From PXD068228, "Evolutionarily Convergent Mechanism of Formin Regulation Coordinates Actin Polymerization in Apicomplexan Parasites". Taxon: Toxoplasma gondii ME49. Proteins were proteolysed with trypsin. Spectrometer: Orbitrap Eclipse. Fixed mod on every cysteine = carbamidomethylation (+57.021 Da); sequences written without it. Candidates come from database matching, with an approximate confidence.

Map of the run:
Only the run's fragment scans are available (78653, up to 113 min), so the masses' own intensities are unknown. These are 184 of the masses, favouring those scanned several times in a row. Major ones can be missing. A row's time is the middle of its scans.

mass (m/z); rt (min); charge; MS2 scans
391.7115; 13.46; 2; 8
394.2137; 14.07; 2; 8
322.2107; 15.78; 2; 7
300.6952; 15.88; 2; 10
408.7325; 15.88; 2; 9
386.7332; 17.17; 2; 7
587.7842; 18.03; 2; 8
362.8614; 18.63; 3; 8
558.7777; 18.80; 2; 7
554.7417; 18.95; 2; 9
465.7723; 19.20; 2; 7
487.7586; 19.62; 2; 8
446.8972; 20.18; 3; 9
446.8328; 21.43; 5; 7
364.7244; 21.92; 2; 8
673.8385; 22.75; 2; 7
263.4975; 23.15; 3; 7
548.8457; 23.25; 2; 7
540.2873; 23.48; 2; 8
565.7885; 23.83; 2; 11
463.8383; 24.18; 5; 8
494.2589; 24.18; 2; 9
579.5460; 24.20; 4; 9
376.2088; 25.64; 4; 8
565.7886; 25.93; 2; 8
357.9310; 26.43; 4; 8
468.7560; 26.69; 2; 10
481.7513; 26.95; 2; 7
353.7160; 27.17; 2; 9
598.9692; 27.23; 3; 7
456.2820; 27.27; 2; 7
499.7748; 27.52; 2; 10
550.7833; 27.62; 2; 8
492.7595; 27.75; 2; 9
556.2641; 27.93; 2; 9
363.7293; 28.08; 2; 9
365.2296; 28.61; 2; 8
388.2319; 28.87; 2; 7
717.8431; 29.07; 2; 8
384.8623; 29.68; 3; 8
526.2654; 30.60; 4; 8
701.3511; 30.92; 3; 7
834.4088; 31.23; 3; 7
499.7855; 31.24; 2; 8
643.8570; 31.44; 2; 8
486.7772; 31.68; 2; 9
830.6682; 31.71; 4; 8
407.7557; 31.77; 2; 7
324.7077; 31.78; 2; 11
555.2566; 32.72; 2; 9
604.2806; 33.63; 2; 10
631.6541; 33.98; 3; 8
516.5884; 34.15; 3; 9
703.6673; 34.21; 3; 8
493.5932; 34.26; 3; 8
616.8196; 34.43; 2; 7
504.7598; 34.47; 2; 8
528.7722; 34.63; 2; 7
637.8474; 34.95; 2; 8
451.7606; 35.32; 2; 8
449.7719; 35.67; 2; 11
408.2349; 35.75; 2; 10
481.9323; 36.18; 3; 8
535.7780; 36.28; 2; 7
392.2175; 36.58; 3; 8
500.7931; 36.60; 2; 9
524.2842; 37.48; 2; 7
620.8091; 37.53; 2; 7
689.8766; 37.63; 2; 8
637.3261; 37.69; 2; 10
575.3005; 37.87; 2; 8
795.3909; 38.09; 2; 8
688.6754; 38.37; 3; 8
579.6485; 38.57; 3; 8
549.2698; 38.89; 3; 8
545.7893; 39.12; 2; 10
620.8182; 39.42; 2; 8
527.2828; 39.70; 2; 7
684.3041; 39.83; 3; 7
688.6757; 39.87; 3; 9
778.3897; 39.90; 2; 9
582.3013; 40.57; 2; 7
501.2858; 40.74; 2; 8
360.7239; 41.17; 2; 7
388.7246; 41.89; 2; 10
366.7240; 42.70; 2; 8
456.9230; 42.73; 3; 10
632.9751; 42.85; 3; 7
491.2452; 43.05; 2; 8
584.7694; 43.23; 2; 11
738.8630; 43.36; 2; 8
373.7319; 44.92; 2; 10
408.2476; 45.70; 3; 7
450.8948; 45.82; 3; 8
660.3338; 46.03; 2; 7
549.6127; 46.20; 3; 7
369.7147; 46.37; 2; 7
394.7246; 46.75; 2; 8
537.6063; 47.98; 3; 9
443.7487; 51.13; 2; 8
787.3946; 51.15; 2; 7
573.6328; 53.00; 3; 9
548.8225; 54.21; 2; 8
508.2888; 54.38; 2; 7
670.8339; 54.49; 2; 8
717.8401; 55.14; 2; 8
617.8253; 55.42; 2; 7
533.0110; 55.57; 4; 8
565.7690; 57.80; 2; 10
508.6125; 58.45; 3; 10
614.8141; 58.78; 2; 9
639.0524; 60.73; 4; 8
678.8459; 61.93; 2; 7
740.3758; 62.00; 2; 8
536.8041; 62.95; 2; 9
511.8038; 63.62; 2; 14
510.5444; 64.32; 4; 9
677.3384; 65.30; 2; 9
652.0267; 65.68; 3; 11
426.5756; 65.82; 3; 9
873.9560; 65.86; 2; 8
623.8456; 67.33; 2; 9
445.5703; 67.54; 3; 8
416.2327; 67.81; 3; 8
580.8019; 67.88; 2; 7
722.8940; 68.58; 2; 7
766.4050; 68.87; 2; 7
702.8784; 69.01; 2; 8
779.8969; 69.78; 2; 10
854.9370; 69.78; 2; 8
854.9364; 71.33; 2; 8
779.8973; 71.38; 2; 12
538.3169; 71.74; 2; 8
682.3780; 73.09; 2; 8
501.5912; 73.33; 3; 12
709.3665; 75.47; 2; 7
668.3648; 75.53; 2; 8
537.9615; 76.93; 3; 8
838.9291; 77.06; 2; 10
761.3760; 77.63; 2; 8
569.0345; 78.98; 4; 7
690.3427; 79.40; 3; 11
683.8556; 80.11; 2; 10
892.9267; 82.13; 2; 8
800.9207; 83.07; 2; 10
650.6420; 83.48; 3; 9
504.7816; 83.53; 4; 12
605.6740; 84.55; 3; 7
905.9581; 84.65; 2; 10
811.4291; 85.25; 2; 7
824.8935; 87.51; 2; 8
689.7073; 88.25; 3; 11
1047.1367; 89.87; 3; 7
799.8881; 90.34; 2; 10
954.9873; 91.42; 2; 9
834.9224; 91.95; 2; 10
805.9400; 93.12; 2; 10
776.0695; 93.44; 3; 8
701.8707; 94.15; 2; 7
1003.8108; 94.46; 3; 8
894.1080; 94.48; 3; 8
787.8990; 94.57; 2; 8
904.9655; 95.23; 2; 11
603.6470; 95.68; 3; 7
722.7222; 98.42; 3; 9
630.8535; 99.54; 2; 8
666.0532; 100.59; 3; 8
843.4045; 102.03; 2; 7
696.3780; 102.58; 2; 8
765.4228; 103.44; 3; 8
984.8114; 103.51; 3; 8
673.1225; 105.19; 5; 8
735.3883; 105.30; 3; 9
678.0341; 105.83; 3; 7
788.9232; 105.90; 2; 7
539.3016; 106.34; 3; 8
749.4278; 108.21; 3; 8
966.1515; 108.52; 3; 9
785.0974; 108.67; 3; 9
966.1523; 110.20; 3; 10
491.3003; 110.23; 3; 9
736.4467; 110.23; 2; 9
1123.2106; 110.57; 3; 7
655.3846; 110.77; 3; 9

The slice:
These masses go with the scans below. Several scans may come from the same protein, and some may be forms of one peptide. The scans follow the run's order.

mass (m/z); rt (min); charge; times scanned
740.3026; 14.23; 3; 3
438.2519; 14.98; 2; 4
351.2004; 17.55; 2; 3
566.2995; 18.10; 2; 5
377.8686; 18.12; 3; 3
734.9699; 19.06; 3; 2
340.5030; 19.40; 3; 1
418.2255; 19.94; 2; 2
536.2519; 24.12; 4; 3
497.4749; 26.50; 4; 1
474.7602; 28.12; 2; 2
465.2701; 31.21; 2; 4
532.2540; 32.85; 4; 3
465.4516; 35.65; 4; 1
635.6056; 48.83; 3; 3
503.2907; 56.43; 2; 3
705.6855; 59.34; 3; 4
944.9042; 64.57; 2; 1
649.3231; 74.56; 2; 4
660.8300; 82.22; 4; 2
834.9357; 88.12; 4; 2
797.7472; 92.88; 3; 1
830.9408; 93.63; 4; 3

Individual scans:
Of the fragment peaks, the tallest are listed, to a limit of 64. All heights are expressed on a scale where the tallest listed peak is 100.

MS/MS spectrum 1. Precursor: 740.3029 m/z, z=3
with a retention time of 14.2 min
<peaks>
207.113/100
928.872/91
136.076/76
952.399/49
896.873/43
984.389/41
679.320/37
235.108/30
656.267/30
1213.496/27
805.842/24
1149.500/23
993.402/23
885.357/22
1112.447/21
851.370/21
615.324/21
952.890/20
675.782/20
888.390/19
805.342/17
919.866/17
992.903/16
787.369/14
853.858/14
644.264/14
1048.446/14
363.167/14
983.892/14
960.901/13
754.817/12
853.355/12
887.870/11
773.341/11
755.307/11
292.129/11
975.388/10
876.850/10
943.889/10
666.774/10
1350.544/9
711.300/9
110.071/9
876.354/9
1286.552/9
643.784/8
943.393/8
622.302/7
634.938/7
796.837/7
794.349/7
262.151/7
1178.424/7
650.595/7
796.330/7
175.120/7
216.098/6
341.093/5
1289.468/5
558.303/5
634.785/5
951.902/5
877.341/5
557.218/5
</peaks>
Fragment annotation:
mz,ion
110.071,imm. H
136.076,imm. Y
175.120,y1
207.113,a2
216.098,int(QS)
235.108,b2
262.151,y2
292.129,int(YQ)
363.167,b3
558.303,y6-CH4SO
615.324,y7-CH4SO
622.302,y6
643.784,y13-CH4SO^2
666.774,y13-H2O^2
675.782,y13^2
679.320,y7
711.300,y14^2
754.817,y15^2
773.341,y16-CH4SO^2
787.369,y9-CH4SO
794.349,y8
796.330,y16-H2O^2
796.837,y16-H2O^2+i
805.342,y16^2
805.842,y16^2+i
851.370,y9
853.355,y17-CH4SO^2
853.858,y17-CH4SO^2+i
876.354,y17-H2O^2
876.850,y17-NH3^2
885.357,y17^2
896.873,y18-CH4SO^2
919.866,y18-H2O^2
928.872,y18^2
960.901,y19-CH4SO^2
983.892,y19-H2O^2
984.389,y19-NH3^2
992.903,y19^2
993.402,y19^2+i
1048.446,y11-CH4SO
1112.447,y11
1149.500,y12-CH4SO
1213.496,y12
1286.552,y13-CH4SO
1350.544,y13
Assignment: AYQSCTSAHTCTGDGGGM(ox)VSR, very strong
Source protein: Succinate dehydrogenase [ubiquinone] flavoprotein subunit, mitochondrial (TGME49_215590, A0A125YI83)

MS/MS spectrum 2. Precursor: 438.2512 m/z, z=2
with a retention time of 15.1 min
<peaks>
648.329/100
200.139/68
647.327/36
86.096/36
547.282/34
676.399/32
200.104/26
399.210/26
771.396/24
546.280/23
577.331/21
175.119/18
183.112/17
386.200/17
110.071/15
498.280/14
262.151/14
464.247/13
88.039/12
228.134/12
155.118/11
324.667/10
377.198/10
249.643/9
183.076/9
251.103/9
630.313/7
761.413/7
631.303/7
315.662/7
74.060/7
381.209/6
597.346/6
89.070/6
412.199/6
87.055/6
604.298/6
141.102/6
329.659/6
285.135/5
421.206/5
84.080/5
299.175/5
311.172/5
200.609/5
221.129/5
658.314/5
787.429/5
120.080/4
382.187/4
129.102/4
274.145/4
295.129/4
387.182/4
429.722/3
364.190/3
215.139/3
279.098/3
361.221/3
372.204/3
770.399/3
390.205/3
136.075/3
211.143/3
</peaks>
Fragment annotation:
mz,ion
74.060,imm. T
86.096,imm. L/I
175.119,y1
183.076,b2-NH3
200.104,b2
262.151,y2
299.175,b3
464.247,y4
577.331,y5
676.399,y6
787.429,y7-NH3
Assignment: AQVLTTSR, very strong
Source protein: Succinate dehydrogenase [ubiquinone] flavoprotein subunit, mitochondrial (TGME49_215590, A0A125YI83)

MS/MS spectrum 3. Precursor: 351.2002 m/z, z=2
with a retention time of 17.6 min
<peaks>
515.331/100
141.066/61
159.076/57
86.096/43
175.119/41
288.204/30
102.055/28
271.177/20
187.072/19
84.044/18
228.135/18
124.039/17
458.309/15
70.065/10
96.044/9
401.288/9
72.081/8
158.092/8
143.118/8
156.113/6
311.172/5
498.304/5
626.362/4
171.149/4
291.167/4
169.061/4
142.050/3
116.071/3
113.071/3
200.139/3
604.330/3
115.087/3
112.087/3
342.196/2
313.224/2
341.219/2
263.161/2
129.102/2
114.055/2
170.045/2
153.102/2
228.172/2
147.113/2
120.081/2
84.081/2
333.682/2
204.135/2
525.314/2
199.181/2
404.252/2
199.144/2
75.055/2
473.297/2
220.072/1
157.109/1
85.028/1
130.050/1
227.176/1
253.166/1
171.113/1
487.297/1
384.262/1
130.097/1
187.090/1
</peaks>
Fragment annotation:
mz,ion
84.044,imm. E-H2O
86.096,imm. L/I
102.055,imm. E
112.087,imm. R-NH3
143.118,int(GI-CO)
157.109,y1-H2O
158.092,y1-NH3
159.076,a2
169.061,b2-H2O
171.113,int(GI)
175.119,y1
187.072,b2
199.181,int(IL-CO)
227.176,int(IL)
228.135,int(GGI)
271.177,y2-NH3
288.204,y2
341.219,int(GGIL)
342.196,parent-H2O^2
384.262,y3-NH3
401.288,y3
458.309,y4
498.304,y5-NH3
515.331,y5
626.362,y6-H2O
Assignment: GEGGILR, very strong
Source protein: Succinate dehydrogenase [ubiquinone] flavoprotein subunit, mitochondrial (TGME49_215590, A0A125YI83)

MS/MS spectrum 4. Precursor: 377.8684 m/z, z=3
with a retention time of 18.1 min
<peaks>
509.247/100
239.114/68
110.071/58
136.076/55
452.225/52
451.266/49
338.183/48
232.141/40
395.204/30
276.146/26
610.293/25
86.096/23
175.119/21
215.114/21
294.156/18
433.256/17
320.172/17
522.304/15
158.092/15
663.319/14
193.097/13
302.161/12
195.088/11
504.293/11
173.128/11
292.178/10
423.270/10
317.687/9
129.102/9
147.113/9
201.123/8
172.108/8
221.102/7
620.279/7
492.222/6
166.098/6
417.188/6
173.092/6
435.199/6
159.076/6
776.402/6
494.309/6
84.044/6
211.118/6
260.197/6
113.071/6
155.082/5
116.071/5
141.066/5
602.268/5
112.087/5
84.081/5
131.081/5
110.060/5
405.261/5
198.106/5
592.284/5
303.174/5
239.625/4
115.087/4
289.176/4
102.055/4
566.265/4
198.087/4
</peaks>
Fragment annotation:
mz,ion
86.096,imm. L/I
110.071,imm. H
112.087,imm. R-NH3
131.081,int(TG-CO)
136.076,imm. Y
141.066,int(TG-H2O)
155.082,int(AT-H2O)
158.092,y1-NH3
159.076,int(TG)
173.092,int(AT)
173.128,int(TV-CO)
175.119,y1
198.106,y3^2
201.123,int(TV)
211.118,a2
215.114,y2-NH3
221.102,b2-H2O
232.141,y2
239.114,b2
303.174,b6-H2O^2
320.172,b3-H2O
338.183,b3
395.204,y3
423.270,a4
433.256,b4-H2O
435.199,y4-NH3
451.266,b4
452.225,y4
492.222,y5-NH3
494.309,a5
504.293,b5-H2O
509.247,y5
522.304,b5
592.284,y6-H2O
610.293,y6
663.319,y7-H2O
776.402,y8-H2O
Assignment: HTVLATGGYGR, very strong
Source protein: Succinate dehydrogenase [ubiquinone] flavoprotein subunit, mitochondrial (TGME49_215590, A0A125YI83)

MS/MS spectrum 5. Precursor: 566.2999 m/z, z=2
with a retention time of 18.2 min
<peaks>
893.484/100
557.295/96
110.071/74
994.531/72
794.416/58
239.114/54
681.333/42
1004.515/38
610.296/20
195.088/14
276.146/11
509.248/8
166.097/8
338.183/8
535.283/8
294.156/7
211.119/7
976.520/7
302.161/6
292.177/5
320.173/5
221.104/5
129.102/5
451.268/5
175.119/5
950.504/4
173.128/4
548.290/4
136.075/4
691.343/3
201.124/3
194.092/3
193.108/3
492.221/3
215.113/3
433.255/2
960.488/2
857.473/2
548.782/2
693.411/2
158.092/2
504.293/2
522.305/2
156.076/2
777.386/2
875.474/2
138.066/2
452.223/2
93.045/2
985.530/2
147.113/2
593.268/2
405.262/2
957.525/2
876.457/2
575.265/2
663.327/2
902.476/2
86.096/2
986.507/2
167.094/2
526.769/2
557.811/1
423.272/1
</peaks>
The same neutral mass as scan 4, at another charge and at about the same time. Shared peaks include that scan's b2, b3, b4, b5, y1, y4, y5 and y6.
Fragment annotation:
mz,ion
86.096,imm. L/I
110.071,imm. H
136.075,imm. Y
158.092,y1-NH3
173.128,int(TV-CO)
175.119,y1
201.124,int(TV)
211.119,a2
215.113,y2-NH3
221.104,b2-H2O
239.114,b2
320.173,b3-H2O
338.183,b3
423.272,a4
433.255,b4-H2O
451.268,b4
452.223,y4
492.221,y5-NH3
504.293,b5-H2O
509.248,y5
522.305,b5
557.295,parent-H2O^2
593.268,y6-NH3
610.296,y6
663.327,y7-H2O
681.333,y7
777.386,y8-NH3
794.416,y8
875.474,y9-H2O
876.457,y9-NH3
893.484,y9
976.520,y10-H2O
994.531,y10
Assignment: HTVLATGGYGR, very strong
Source protein: Succinate dehydrogenase [ubiquinone] flavoprotein subunit, mitochondrial (TGME49_215590, A0A125YI83)

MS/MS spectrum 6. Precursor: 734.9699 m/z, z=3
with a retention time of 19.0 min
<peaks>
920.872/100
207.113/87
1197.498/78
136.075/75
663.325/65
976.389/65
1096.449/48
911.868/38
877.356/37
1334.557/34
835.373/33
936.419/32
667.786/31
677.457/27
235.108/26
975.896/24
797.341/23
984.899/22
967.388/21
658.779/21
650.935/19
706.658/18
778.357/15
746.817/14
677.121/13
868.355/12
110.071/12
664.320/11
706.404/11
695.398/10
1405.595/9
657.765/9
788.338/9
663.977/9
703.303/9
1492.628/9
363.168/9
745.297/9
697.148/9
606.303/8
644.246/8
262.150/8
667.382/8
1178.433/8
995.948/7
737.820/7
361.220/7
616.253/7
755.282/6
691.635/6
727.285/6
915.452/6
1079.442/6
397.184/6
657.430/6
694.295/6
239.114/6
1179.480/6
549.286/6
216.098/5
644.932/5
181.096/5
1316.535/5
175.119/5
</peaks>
Against scan 1, this peptide measures about 16.00 Da lighter. Shared peaks include scan 1's b2, b3, y1 and y2. Moved by the same mass: scan 1's y6 to 606.303, y7 to 663.325, y8 to 778.357, y9 to 835.373, y11 to 1096.449.
Fragment annotation:
mz,ion
110.071,imm. H
136.075,imm. Y
175.119,y1
207.113,a2
216.098,int(QS)
235.108,b2
239.114,int(HT)
262.150,y2
361.220,y3
363.168,b3
397.184,int(TSAH)
549.286,y5
606.303,y6
658.779,y13-H2O^2
663.325,y7
667.786,y13^2
694.295,y14-H2O^2
703.303,y14^2
746.817,y15^2
778.357,y8
788.338,y16-H2O^2
797.341,y16^2
835.373,y9
868.355,y17-H2O^2
877.356,y17^2
911.868,y18-H2O^2
920.872,y18^2
936.419,y10
975.896,y19-H2O^2
976.389,y19-NH3^2
984.899,y19^2
1096.449,y11
1179.480,y12-H2O
1197.498,y12
1334.557,y13
1405.595,y14
1492.628,y15
Assignment: AYQSCTSAHTCTGDGGGMVSR, very strong
Source protein: Succinate dehydrogenase [ubiquinone] flavoprotein subunit, mitochondrial (TGME49_215590, A0A125YI83)

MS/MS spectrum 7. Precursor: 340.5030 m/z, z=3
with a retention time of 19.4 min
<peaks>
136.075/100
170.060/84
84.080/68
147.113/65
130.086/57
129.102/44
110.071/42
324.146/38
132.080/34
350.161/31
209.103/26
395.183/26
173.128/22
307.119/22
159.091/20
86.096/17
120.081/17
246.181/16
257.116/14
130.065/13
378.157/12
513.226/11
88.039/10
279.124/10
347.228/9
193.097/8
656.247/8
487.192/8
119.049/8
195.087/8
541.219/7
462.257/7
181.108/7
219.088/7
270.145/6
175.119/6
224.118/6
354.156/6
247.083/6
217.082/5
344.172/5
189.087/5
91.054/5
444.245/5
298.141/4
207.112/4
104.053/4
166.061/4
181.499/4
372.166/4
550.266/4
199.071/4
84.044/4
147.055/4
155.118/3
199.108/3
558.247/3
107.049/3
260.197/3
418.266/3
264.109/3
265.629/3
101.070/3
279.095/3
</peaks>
Fragment annotation:
mz,ion
84.080,imm. K-NH3
88.039,imm. D
110.071,imm. H
129.102,y1-H2O
130.086,y1-NH3
136.075,imm. Y
147.113,y1
159.091,imm. W
189.087,b3-H2O^2
246.181,y2
324.146,b2
347.228,y3
372.166,int(HAY)
395.183,b3
444.245,y4-H2O
462.257,y4
487.192,int(HAYD)
558.247,b4
Assignment: WHAYDTVK, very strong
Source protein: Succinate dehydrogenase [ubiquinone] flavoprotein subunit, mitochondrial (TGME49_215590, A0A125YI83)

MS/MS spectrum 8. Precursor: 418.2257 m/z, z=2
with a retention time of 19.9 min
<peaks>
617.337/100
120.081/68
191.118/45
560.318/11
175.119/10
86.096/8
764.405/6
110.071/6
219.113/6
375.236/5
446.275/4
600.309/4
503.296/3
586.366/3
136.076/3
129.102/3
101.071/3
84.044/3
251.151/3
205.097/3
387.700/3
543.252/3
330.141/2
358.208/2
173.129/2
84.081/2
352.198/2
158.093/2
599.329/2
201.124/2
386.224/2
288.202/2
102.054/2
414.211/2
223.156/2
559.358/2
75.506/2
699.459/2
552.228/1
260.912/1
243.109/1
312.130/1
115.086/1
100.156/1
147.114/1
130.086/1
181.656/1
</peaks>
Fragment annotation:
mz,ion
84.044,imm. Q-NH3
86.096,imm. L/I
101.071,imm. Q
120.081,imm. F
158.093,y1-NH3
173.129,int(SL-CO)
175.119,y1
191.118,a2
201.124,int(SL)
205.097,int(FG)
219.113,b2
243.109,int(GGQ)
288.202,y2
330.141,int(GGQS)
358.208,y3-NH3
375.236,y3
503.296,y4
560.318,y5
599.329,y6-H2O
600.309,y6-NH3
617.337,y6
764.405,y7
Assignment: AFGGQSLR, very strong
Source protein: Succinate dehydrogenase [ubiquinone] flavoprotein subunit, mitochondrial (TGME49_215590, A0A125YI83)

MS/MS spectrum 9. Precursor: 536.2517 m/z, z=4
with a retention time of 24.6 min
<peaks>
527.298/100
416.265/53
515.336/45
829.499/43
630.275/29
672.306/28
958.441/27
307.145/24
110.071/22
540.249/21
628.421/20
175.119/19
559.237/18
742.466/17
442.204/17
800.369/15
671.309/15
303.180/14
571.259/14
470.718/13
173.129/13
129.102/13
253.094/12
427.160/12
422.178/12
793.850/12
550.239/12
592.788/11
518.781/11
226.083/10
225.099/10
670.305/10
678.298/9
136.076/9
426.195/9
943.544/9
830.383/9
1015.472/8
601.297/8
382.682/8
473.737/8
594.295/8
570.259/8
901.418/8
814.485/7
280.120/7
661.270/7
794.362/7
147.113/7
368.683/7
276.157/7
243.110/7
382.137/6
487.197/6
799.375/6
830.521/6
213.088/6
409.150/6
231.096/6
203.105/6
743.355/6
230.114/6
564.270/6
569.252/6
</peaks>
Fragment annotation:
mz,ion
110.071,imm. H
129.102,y1-H2O
136.076,imm. Y
147.113,y1
280.120,y4^2
307.145,y2
382.682,b7^2
422.178,y3
426.195,b8^2
470.718,y8-H2O^2
473.737,b9-H2O^2
559.237,y4
564.270,b10^2
592.788,b11^2
630.275,y5
743.355,y6
830.383,y7
958.441,y8
1015.472,y9
Assignment: TGHAM(ox)LHSLYGQSLAHDCK, very strong
Source protein: Succinate dehydrogenase [ubiquinone] flavoprotein subunit, mitochondrial (TGME49_215590, A0A125YI83)
Another precursor seems to contribute: QNSNLVLQR, 2+, precursor 536.30. Ions: y1 175.119, b2 243.110, y2 303.180, y3 416.265, y4 515.336, y5 628.421, y6 742.466, y7 829.499, y8 943.544

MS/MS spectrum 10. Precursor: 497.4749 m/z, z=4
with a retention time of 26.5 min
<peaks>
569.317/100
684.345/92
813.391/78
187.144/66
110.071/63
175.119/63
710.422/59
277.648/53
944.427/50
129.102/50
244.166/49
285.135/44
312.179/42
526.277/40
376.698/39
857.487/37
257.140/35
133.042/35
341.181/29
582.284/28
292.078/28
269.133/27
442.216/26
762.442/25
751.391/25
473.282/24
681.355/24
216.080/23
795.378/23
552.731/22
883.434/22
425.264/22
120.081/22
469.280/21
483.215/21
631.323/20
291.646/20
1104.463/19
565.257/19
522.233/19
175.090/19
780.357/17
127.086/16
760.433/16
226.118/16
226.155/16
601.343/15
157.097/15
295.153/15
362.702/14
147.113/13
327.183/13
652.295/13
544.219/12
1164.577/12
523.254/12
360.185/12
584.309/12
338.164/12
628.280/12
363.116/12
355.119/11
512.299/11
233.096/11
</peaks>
Fragment annotation:
mz,ion
110.071,imm. H
129.102,int(GV-CO)
133.042,imm. C(cam)
157.097,int(GV)
175.119,y1
291.646,b5^2
292.078,int(MC)
295.153,y2-NH3
312.179,y2
341.181,b6^2
355.119,int(CHG)
363.116,int(AMC)
376.698,b7^2
425.264,y3
442.216,b8^2
483.215,b4
512.299,y4
522.233,b9^2
544.219,y9-NH3^2
552.731,y9^2
565.257,b5-NH3
569.317,y5
582.284,b5
681.355,b6
684.345,y6
795.378,y7-H2O
813.391,y7
883.434,b8
944.427,y8
1104.463,y9
Assignment: KCHGVVAMCMEDGSIHR, very strong
Source protein: Succinate dehydrogenase [ubiquinone] flavoprotein subunit, mitochondrial (TGME49_215590, A0A125YI83)
Another precursor seems to contribute: HFAGLPQPK, 2+, precursor 497.78. Ions: y1 147.113, y2 244.166, b2 285.135, y4 469.280, b5 526.277, y7 710.422, b7 751.391, y8 857.487

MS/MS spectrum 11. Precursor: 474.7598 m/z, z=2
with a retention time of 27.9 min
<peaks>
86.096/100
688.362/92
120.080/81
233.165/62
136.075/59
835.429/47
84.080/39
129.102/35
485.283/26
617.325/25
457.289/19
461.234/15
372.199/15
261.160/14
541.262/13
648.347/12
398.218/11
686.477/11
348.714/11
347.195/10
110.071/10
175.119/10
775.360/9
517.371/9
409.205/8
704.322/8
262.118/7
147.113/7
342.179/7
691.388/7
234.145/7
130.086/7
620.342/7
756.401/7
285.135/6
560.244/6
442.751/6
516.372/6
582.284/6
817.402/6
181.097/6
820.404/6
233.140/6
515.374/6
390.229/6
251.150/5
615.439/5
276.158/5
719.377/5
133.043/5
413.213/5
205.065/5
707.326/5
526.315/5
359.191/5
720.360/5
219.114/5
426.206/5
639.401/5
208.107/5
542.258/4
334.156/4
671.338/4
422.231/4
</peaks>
Fragment annotation:
mz,ion
84.080,imm. K-NH3
86.096,imm. L/I
120.080,imm. F
129.102,y1-H2O
130.086,y1-NH3
147.113,y1
219.114,int(FA)
233.165,a2
261.160,b2
276.158,y2
342.179,int(AGVN)
347.195,y3
461.234,y4
617.325,y6
671.338,y7-NH3
688.362,y7
835.429,y8
Assignment: IFAGVNAEK, very strong
Source protein: Succinate dehydrogenase [ubiquinone] flavoprotein subunit, mitochondrial (TGME49_215590, A0A125YI83)

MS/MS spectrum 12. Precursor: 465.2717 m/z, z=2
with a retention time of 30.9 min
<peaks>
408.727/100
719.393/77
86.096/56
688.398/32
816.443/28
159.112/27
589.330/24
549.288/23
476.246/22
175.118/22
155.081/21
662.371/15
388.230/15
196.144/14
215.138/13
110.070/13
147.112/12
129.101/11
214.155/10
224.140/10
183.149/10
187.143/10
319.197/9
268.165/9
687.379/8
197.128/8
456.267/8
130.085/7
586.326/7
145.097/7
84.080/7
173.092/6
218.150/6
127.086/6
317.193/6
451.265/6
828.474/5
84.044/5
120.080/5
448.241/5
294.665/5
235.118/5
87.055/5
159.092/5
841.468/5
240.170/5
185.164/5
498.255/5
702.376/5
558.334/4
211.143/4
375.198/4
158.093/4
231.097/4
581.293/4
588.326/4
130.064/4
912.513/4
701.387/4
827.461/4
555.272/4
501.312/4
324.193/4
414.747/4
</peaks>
Fragment annotation:
mz,ion
84.044,imm. E-H2O
84.080,imm. K-NH3
86.096,imm. L/I
127.086,int(PG-CO)
129.101,y1-H2O
130.085,y1-NH3
145.097,int(TA-CO)
147.112,y1
155.081,int(PG)
173.092,int(TA)
183.149,a2
187.143,int(IT-CO)
197.128,int(IT-H2O)
211.143,b2
215.138,int(IT)
218.150,y2
231.097,int(TE)
240.170,a3
268.165,b3
319.197,y3
408.727,y8^2
448.241,y4
456.267,parent-H2O^2
498.255,int(PGITE)
549.288,y5
662.371,y6
701.387,y7-H2O
719.393,y7
816.443,y8
Assignment: LPGITETAK, strong
Source protein: Succinate dehydrogenase [ubiquinone] flavoprotein subunit, mitochondrial (TGME49_215590, A0A125YI83)

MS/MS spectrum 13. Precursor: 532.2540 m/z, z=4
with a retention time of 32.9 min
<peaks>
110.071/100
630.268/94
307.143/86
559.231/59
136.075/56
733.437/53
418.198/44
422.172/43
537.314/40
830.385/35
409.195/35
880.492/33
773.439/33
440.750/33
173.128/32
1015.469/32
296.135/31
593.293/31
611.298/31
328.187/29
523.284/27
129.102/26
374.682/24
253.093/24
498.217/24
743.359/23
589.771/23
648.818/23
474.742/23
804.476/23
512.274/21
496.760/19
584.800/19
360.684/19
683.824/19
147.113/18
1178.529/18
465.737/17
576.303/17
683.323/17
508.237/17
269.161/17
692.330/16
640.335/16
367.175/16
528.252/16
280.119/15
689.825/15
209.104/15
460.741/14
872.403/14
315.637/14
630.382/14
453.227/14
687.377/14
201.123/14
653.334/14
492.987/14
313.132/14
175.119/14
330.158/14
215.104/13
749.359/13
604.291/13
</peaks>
Relative to scan 9, the neutral mass is about 15.99 Da lighter. Shared peaks include that scan's y2, y3, y4, y4^2, y5, y6, y7 and y9. Moved by the same mass, divided by the ion's charge: scan 9's b7^2 to 374.682, b8^2 to 418.198.
Fragment annotation:
mz,ion
110.071,imm. H
129.102,y1-H2O
136.075,imm. Y
147.113,y1
173.128,int(SL-CO)
201.123,int(SL)
209.104,int(HA)
253.093,int(HD)
280.119,y4^2
296.135,b3
307.143,y2
315.637,y5^2
367.175,b4
374.682,b7^2
409.195,b8-H2O^2
418.198,b8^2
422.172,y3
453.227,int(HAML)
465.737,b9-H2O^2
474.742,b9^2
498.217,b5
508.237,y9^2
559.231,y4
589.771,y10^2
593.293,b6-H2O
611.298,b6
630.268,y5
648.818,b12^2
683.323,b13-H2O^2
683.824,b13-NH3^2
689.825,y12^2
692.330,b13^2
743.359,y6
749.359,y13-H2O^2
830.385,y7
1015.469,y9
1178.529,y10
Assignment: TGHAMLHSLYGQSLAHDCK, very strong
Source protein: Succinate dehydrogenase [ubiquinone] flavoprotein subunit, mitochondrial (TGME49_215590, A0A125YI83)

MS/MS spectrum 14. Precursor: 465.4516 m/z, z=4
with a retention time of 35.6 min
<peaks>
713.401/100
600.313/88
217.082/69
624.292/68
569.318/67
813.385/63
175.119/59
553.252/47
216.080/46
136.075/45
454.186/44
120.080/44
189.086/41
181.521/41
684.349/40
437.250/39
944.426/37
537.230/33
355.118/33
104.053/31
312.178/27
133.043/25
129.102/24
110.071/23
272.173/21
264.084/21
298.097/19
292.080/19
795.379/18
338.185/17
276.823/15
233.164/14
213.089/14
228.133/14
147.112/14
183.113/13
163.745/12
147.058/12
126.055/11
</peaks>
Compared with scan 10, the neutral mass is about 128.09 Da lighter. Recurring here: scan 10's y1, y2, y5, y6, y7 and y8. Shifted by that mass: scan 10's b4 to 355.118 (b3 here), b5 to 454.186 (b4 here), b6 to 553.252 (b5 here).
Fragment annotation:
mz,ion
104.053,imm. M
110.071,imm. H
133.043,a1
175.119,y1
264.084,int(MC-CO)
292.080,int(MC)
298.097,b2
312.178,y2
338.185,int(SIH)
355.118,b3
454.186,b4
553.252,b5
569.318,y5
624.292,b6
684.349,y6
795.379,y7-H2O
813.385,y7
944.426,y8
Assignment: CHGVVAMCMEDGSIHR, very strong
Source protein: Succinate dehydrogenase [ubiquinone] flavoprotein subunit, mitochondrial (TGME49_215590, A0A125YI83)

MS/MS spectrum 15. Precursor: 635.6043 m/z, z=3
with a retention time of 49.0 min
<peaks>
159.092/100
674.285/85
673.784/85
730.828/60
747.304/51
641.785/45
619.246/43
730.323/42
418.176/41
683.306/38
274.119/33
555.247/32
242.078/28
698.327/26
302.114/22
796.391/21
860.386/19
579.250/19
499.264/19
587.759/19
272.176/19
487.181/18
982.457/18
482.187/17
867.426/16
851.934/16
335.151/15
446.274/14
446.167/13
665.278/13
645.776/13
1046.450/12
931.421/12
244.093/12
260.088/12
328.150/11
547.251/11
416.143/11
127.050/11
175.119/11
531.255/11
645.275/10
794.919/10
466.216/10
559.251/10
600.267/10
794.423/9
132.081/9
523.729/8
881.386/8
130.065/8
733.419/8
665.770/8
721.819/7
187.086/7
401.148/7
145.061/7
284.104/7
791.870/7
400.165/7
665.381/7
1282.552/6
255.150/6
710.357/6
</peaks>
Fragment annotation:
mz,ion
127.050,b2-H2O
145.061,b2
159.092,imm. W
175.119,y1
242.078,b3-H2O
244.093,int(DQ)
260.088,b3
274.119,int(DW-CO)
302.114,int(DW)
335.151,y2
416.143,int(GDQD)
446.167,b4
466.216,y7^2
482.187,y3
523.729,y8^2
531.255,a5
555.247,y4-CH4SO
559.251,b5
579.250,y9-NH3^2
587.759,y9^2
619.246,y4
641.785,y11-CH4SO^2
645.275,y10^2
645.776,y10^2+i
673.784,y11^2
674.285,y11^2+i
683.306,y5-CH4SO
698.327,y12-CH4SO^2
721.819,y12-NH3^2
730.323,y12^2
730.828,y12^2+i
747.304,y5
796.391,y6-CH4SO
860.386,y6
867.426,y7-CH4SO
931.421,y7
982.457,y8-CH4SO
1046.450,y8
1282.552,y11-CH4SO
Assignment: GSDWLGDQDAIQHM(ox)CR, very strong
Source protein: Succinate dehydrogenase [ubiquinone] flavoprotein subunit, mitochondrial (TGME49_215590, A0A125YI83)

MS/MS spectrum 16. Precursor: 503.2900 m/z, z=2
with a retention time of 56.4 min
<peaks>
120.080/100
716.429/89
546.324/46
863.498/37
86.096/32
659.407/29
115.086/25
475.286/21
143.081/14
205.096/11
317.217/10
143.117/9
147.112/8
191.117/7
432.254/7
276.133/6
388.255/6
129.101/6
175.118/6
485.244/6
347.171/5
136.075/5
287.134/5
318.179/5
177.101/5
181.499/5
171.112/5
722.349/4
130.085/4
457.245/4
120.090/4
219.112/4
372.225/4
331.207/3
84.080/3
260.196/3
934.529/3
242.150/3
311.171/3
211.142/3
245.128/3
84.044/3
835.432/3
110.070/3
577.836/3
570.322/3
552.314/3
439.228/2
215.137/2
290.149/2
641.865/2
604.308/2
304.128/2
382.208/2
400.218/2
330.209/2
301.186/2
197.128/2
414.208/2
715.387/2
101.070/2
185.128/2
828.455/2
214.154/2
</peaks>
Fragment annotation:
mz,ion
84.080,imm. K-NH3
86.096,imm. L/I
115.086,a2
120.080,imm. F
129.101,y1-H2O
130.085,y1-NH3
143.081,b2
143.117,int(GL-CO)
147.112,y1
171.112,int(GL)
177.101,int(FG-CO)
185.128,int(LA)
191.117,int(AF-CO)
205.096,int(FG)
219.112,int(AF)
242.150,int(GLA)
260.196,y2
276.133,int(AFG)
287.134,int(ASAG)
290.149,b3
317.217,y3
318.179,int(FGL)
330.209,y7^2
347.171,b4
388.255,y4
432.254,y9^2
475.286,y5
546.324,y6
659.407,y7
716.429,y8
863.498,y9
934.529,y10
Assignment: AAFGLASAGIK, very strong
Source protein: Succinate dehydrogenase [ubiquinone] flavoprotein subunit, mitochondrial (TGME49_215590, A0A125YI83)

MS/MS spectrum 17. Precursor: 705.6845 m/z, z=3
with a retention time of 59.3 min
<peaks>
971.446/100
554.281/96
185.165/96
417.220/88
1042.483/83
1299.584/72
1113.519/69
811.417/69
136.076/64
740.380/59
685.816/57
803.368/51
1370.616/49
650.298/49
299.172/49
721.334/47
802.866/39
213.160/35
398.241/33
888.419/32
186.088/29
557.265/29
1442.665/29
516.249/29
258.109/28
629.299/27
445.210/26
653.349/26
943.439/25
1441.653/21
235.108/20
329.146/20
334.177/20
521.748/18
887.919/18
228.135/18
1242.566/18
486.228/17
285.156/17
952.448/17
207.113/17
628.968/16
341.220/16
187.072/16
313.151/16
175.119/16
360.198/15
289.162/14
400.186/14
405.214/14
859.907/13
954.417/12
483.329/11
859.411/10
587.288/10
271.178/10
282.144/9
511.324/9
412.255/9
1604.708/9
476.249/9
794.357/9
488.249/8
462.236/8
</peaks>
Fragment annotation:
mz,ion
136.076,imm. Y
175.119,y1
185.165,a2
186.088,int(QG)
187.072,int(GE)
207.113,int(YA-CO)
213.160,b2
228.135,int(VQ)
235.108,int(YA)
258.109,int(AGE)
285.156,int(VQG)
289.162,y2
299.172,int(QGL)
329.146,int(AAGE)
334.177,int(GLY)
341.220,b3
360.198,y3
398.241,b4
405.214,int(GLYA)
417.220,y4
462.236,int(QGLY)
483.329,a5
486.228,y9^2
511.324,b5
521.748,y10^2
554.281,y5
557.265,y11^2
650.298,y13^2
653.349,y6
685.816,y14^2
721.334,y15^2
740.380,y7
794.357,y16-NH3^2
802.866,y16^2
803.368,y16^2+i
811.417,y8
859.411,y17^2
859.907,y17^2+i
887.919,y18^2
888.419,y18^2+i
943.439,y19-NH3^2
954.417,y9-NH3
971.446,y9
1042.483,y10
1113.519,y11
1242.566,y12
1299.584,y13
1370.616,y14
1441.653,y15
1442.665,y15+i
1604.708,y16
Assignment: IVQGLYAAGEAACASVHGANR, very strong
Source protein: Succinate dehydrogenase [ubiquinone] flavoprotein subunit, mitochondrial (TGME49_215590, A0A125YI83)

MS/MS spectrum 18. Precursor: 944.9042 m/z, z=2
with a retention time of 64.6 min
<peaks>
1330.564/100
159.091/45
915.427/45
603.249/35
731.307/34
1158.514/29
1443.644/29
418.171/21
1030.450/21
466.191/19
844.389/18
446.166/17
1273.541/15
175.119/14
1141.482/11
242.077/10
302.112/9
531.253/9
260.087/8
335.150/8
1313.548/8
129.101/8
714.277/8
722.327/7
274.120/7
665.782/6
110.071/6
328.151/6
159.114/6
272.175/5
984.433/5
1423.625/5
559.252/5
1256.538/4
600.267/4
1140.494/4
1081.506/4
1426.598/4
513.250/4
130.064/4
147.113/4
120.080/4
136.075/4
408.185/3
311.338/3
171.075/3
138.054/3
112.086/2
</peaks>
Against scan 15, the neutral mass is about 16.00 Da lighter. Recurring here: that scan's b3, b4, b5, y1 and y2. Shifted by that mass: that scan's y3 to 466.191, y4 to 603.249, y6 to 844.389, y7 to 915.427, y8 to 1030.450.
Fragment annotation:
mz,ion
110.071,imm. H
112.086,imm. R-NH3
159.091,imm. W
175.119,y1
242.077,b3-H2O
260.087,b3
274.120,int(DW-CO)
302.112,int(DW)
335.150,y2
418.171,a4
446.166,b4
466.191,y3
531.253,a5
559.252,b5
603.249,y4
665.782,y11^2
714.277,y5-NH3
722.327,y12^2
844.389,y6
915.427,y7
1030.450,y8
1140.494,b11-H2O
1141.482,b11-NH3
1158.514,b11
1273.541,y10
1313.548,y11-NH3
1330.564,y11
1423.625,b13
1443.644,y12
Assignment: GSDWLGDQDAIQHMCR, very strong
Source protein: Succinate dehydrogenase [ubiquinone] flavoprotein subunit, mitochondrial (TGME49_215590, A0A125YI83)

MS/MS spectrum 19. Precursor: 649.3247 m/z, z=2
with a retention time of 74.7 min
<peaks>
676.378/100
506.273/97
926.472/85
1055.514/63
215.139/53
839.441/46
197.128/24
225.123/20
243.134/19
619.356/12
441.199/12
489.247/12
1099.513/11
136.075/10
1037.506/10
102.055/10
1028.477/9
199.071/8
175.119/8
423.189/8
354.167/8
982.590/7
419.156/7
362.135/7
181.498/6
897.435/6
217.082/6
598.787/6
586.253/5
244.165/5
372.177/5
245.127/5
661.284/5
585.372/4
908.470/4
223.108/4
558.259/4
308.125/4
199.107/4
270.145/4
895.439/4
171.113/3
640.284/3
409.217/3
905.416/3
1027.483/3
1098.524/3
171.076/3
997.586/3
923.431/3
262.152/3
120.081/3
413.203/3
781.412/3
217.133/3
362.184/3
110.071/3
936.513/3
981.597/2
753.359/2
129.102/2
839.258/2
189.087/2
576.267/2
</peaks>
Fragment annotation:
mz,ion
102.055,a1
120.081,imm. F
136.075,imm. Y
171.113,int(GL)
175.119,y1
189.087,int(ES-CO)
199.071,int(ES-H2O)
215.139,a2
217.082,int(ES)
225.123,b2-H2O
243.134,b2
245.127,y2-NH3
262.152,y2
308.125,int(SYG)
354.167,b3-H2O
372.177,b3
409.217,y3
441.199,b4-H2O
489.247,y4-NH3
506.273,y4
619.356,y5
661.284,b6-H2O
676.378,y6
839.441,y7
908.470,y8-H2O
926.472,y8
1037.506,y9-H2O
1055.514,y9
Assignment: ELESYGLPFSR, very strong
Source protein: Succinate dehydrogenase [ubiquinone] flavoprotein subunit, mitochondrial (TGME49_215590, A0A125YI83)

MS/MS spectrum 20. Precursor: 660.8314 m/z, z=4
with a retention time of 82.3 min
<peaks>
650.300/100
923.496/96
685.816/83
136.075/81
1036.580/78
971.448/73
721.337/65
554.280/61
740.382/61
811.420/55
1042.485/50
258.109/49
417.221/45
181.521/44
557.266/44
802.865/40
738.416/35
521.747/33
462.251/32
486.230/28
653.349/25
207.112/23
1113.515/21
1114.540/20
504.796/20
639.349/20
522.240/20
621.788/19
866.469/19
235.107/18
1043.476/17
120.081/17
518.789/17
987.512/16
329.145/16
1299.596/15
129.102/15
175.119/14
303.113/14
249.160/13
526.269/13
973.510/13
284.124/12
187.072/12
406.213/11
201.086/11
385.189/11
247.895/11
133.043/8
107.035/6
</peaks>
Against scan 17, the neutral mass is about 525.26 Da heavier. Shared peaks include that scan's y10^2, y11, y11^2, y13, y13^2, y14^2, y15^2 and y16^2. Moved by the same mass: that scan's b2 to 738.416 (b8 here), b3 to 866.469 (b9 here), b4 to 923.496 (b10 here), b5 to 1036.580 (b11 here).
Fragment annotation:
mz,ion
133.043,imm. C(cam)
136.075,imm. Y
175.119,y1
187.072,int(GE)
201.086,int(EA)
207.112,int(YA-CO)
235.107,int(YA)
258.109,int(AGE)
303.113,int(AAC)
329.145,int(AAGE)
406.213,y8^2
417.221,y4
462.251,b10^2
486.230,y9^2
518.789,b11^2
521.747,y10^2
526.269,b6
554.280,y5
557.266,y11^2
621.788,y12^2
639.349,b7
650.300,y13^2
653.349,y6
685.816,y14^2
721.337,y15^2
738.416,b8
740.382,y7
802.865,y16^2
811.420,y8
866.469,b9
923.496,b10
971.448,y9
1036.580,b11
1042.485,y10
1113.515,y11
1299.596,y13
Assignment: AGGPDKIVQGLYAAGEAACASVHGANR, very strong
Source protein: Succinate dehydrogenase [ubiquinone] flavoprotein subunit, mitochondrial (TGME49_215590, A0A125YI83)

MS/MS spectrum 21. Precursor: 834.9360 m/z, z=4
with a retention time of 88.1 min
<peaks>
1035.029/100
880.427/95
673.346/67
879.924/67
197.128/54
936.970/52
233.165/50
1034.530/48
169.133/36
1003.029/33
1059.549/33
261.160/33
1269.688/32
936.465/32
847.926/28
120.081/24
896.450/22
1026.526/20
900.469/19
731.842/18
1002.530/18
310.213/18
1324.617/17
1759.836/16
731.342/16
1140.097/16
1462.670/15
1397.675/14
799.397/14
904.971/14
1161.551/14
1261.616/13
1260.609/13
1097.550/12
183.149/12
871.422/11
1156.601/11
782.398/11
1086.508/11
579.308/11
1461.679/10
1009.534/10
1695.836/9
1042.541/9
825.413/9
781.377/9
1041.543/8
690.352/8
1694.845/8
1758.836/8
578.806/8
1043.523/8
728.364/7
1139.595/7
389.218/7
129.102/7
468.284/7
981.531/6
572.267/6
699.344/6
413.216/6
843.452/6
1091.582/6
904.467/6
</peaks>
Fragment annotation:
mz,ion
120.081,imm. F
169.133,int(PV-CO)
197.128,int(PV)
233.165,a2
261.160,b2
310.213,int(IPV)
389.218,b4
468.284,int(KEPI)
572.267,y10-H2O^2
578.806,b11^2
579.308,b11^2+i
673.346,y5
699.344,y12-CH4SO^2
731.342,y12^2
731.842,y12^2+i
843.452,y7
847.926,y15-CH4SO^2
871.422,y15-NH3^2
879.924,y15^2
880.427,y15^2+i
900.469,y8
904.467,y16-CH4SO^2
936.465,y16^2
936.970,y16^2+i
1002.530,y27^3
1034.530,y18^2
1035.029,y18^2+i
1041.543,b10-H2O
1042.541,b10-H2O+i
1059.549,b10
1097.550,y10-CH4SO
1139.595,y20^2
1140.097,y20^2+i
1156.601,b11
1161.551,y10
1260.609,y11-CH4SO
1261.616,y11-CH4SO+i
1269.688,b12
1324.617,y11
1397.675,y12-CH4SO
1461.679,y12
1462.670,y12+i
1694.845,y15-CH4SO
1695.836,y15-CH4SO+i
1758.836,y15
1759.836,y15+i
Assignment: IFAGVNAEKEPIPVLPTVHYNM(ox)GGIPTNWR, strong
Source protein: Succinate dehydrogenase [ubiquinone] flavoprotein subunit, mitochondrial (TGME49_215590, A0A125YI83)

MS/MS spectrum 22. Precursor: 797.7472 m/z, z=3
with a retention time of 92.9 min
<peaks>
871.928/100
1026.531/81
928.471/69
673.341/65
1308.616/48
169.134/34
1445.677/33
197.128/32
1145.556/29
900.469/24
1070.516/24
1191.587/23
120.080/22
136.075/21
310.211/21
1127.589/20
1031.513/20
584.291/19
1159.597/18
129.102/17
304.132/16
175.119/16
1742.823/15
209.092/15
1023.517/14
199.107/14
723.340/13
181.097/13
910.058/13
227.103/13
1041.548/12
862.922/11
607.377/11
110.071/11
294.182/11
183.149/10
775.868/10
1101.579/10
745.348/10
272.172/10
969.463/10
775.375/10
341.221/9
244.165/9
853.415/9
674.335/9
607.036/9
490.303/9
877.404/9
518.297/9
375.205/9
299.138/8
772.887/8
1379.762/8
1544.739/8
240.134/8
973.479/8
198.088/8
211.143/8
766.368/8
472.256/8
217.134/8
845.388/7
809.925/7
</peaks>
Fragment annotation:
mz,ion
110.071,imm. H
136.075,imm. Y
169.134,int(PV-CO)
175.119,y1
183.149,int(PI-CO)
197.128,int(PV)
199.107,a2
209.092,b2-H2O
211.143,int(PI)
227.103,b2
310.211,int(IPV)
518.297,b5-H2O
673.341,y5
723.340,y12^2
772.887,y13^2
862.922,y15-H2O^2
871.928,y15^2
900.469,y8
928.471,y16^2
1026.531,y18^2
1031.513,y9
1145.556,y10
1308.616,y11
1445.677,y12
1544.739,y13
1742.823,y15
Assignment: EPIPVLPTVHYNMGGIPTNWR, very strong
Source protein: Succinate dehydrogenase [ubiquinone] flavoprotein subunit, mitochondrial (TGME49_215590, A0A125YI83)

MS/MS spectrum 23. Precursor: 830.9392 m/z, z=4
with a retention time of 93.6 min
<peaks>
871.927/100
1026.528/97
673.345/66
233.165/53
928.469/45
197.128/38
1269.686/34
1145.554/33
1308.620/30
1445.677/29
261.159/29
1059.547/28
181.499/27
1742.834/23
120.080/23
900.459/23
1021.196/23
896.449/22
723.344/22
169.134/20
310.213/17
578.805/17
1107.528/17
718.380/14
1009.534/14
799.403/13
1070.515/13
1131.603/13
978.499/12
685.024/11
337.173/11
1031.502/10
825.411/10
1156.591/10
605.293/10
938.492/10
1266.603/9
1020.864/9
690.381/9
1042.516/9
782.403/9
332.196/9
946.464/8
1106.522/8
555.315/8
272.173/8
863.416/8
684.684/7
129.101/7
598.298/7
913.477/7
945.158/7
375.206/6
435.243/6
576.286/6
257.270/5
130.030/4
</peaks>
Against scan 21, the neutral mass is about 15.99 Da lighter. The peaks in common include scan 21's b2, b10, b11, b11^2, b12, y5 and y8. Shifted by that mass, divided by the ion's charge: that scan's y10 to 1145.554, y11 to 1308.620, y12 to 1445.677, y12^2 to 723.344, y15 to 1742.834.
Fragment annotation:
mz,ion
120.080,imm. F
169.134,int(PV-CO)
197.128,int(PV)
233.165,a2
261.159,b2
310.213,int(IPV)
332.196,b3
337.173,y5^2
375.206,int(FAGV)
576.286,y4
578.805,b11^2
598.298,int(PTVHY)
673.345,y5
684.684,y18^3
685.024,y18^3+i
723.344,y12^2
863.416,y15-NH3^2
871.927,y15^2
900.459,y8
913.477,b9-NH3
928.469,y16^2
945.158,y25^3
1020.864,y28^3
1021.196,y28^3+i
1026.528,y18^2
1031.502,y9
1042.516,b10-NH3
1059.547,b10
1131.603,y20^2
1145.554,y10
1156.591,b11
1269.686,b12
1308.620,y11
1445.677,y12
1742.834,y15
Assignment: IFAGVNAEKEPIPVLPTVHYNMGGIPTNWR, very strong
Source protein: Succinate dehydrogenase [ubiquinone] flavoprotein subunit, mitochondrial (TGME49_215590, A0A125YI83)

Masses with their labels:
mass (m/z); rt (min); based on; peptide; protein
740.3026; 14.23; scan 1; AYQSCTSAHTCTGDGGGM(ox)VSR; Succinate dehydrogenase [ubiquinone] flavoprotein subunit, mitochondrial (A0A125YI83)
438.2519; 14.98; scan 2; AQVLTTSR; Succinate dehydrogenase [ubiquinone] flavoprotein subunit, mitochondrial (A0A125YI83)
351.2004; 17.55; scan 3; GEGGILR; Succinate dehydrogenase [ubiquinone] flavoprotein subunit, mitochondrial (A0A125YI83)
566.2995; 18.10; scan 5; HTVLATGGYGR; Succinate dehydrogenase [ubiquinone] flavoprotein subunit, mitochondrial (A0A125YI83)
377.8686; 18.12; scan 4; HTVLATGGYGR; Succinate dehydrogenase [ubiquinone] flavoprotein subunit, mitochondrial (A0A125YI83)
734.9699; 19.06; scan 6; AYQSCTSAHTCTGDGGGMVSR; Succinate dehydrogenase [ubiquinone] flavoprotein subunit, mitochondrial (A0A125YI83)
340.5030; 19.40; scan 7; WHAYDTVK; Succinate dehydrogenase [ubiquinone] flavoprotein subunit, mitochondrial (A0A125YI83)
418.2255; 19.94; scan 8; AFGGQSLR; Succinate dehydrogenase [ubiquinone] flavoprotein subunit, mitochondrial (A0A125YI83)
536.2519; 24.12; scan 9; TGHAM(ox)LHSLYGQSLAHDCK; Succinate dehydrogenase [ubiquinone] flavoprotein subunit, mitochondrial (A0A125YI83)
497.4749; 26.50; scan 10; KCHGVVAMCMEDGSIHR; Succinate dehydrogenase [ubiquinone] flavoprotein subunit, mitochondrial (A0A125YI83)
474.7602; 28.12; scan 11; IFAGVNAEK; Succinate dehydrogenase [ubiquinone] flavoprotein subunit, mitochondrial (A0A125YI83)
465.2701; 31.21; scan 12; LPGITETAK; Succinate dehydrogenase [ubiquinone] flavoprotein subunit, mitochondrial (A0A125YI83)
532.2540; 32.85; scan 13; TGHAMLHSLYGQSLAHDCK; Succinate dehydrogenase [ubiquinone] flavoprotein subunit, mitochondrial (A0A125YI83)
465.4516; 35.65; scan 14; CHGVVAMCMEDGSIHR; Succinate dehydrogenase [ubiquinone] flavoprotein subunit, mitochondrial (A0A125YI83)
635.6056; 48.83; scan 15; GSDWLGDQDAIQHM(ox)CR; Succinate dehydrogenase [ubiquinone] flavoprotein subunit, mitochondrial (A0A125YI83)
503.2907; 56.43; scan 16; AAFGLASAGIK; Succinate dehydrogenase [ubiquinone] flavoprotein subunit, mitochondrial (A0A125YI83)
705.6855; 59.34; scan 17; IVQGLYAAGEAACASVHGANR; Succinate dehydrogenase [ubiquinone] flavoprotein subunit, mitochondrial (A0A125YI83)
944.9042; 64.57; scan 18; GSDWLGDQDAIQHMCR; Succinate dehydrogenase [ubiquinone] flavoprotein subunit, mitochondrial (A0A125YI83)
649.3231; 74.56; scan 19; ELESYGLPFSR; Succinate dehydrogenase [ubiquinone] flavoprotein subunit, mitochondrial (A0A125YI83)
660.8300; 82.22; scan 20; AGGPDKIVQGLYAAGEAACASVHGANR; Succinate dehydrogenase [ubiquinone] flavoprotein subunit, mitochondrial (A0A125YI83)
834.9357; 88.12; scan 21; IFAGVNAEKEPIPVLPTVHYNM(ox)GGIPTNWR; Succinate dehydrogenase [ubiquinone] flavoprotein subunit, mitochondrial (A0A125YI83)
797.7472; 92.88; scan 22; EPIPVLPTVHYNMGGIPTNWR; Succinate dehydrogenase [ubiquinone] flavoprotein subunit, mitochondrial (A0A125YI83)
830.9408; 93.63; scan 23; IFAGVNAEKEPIPVLPTVHYNMGGIPTNWR; Succinate dehydrogenase [ubiquinone] flavoprotein subunit, mitochondrial (A0A125YI83)

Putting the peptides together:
- Scans 1, 2, 3, 4, 5, 6, 7, 8, 9, 10, 11, 12, 13, 14, 15, 16, 17, 18, 19, 20, 21, 22 and 23: 18 peptides of Succinate dehydrogenase [ubiquinone] flavoprotein subunit, mitochondrial (TGME49_215590, A0A125YI83). These scans cover residues 88-98, 133-156, 164-174, 184-191, 208-226, 246-262, 267-298, 329-335, 396-442 and 445-471 of its 669 residues.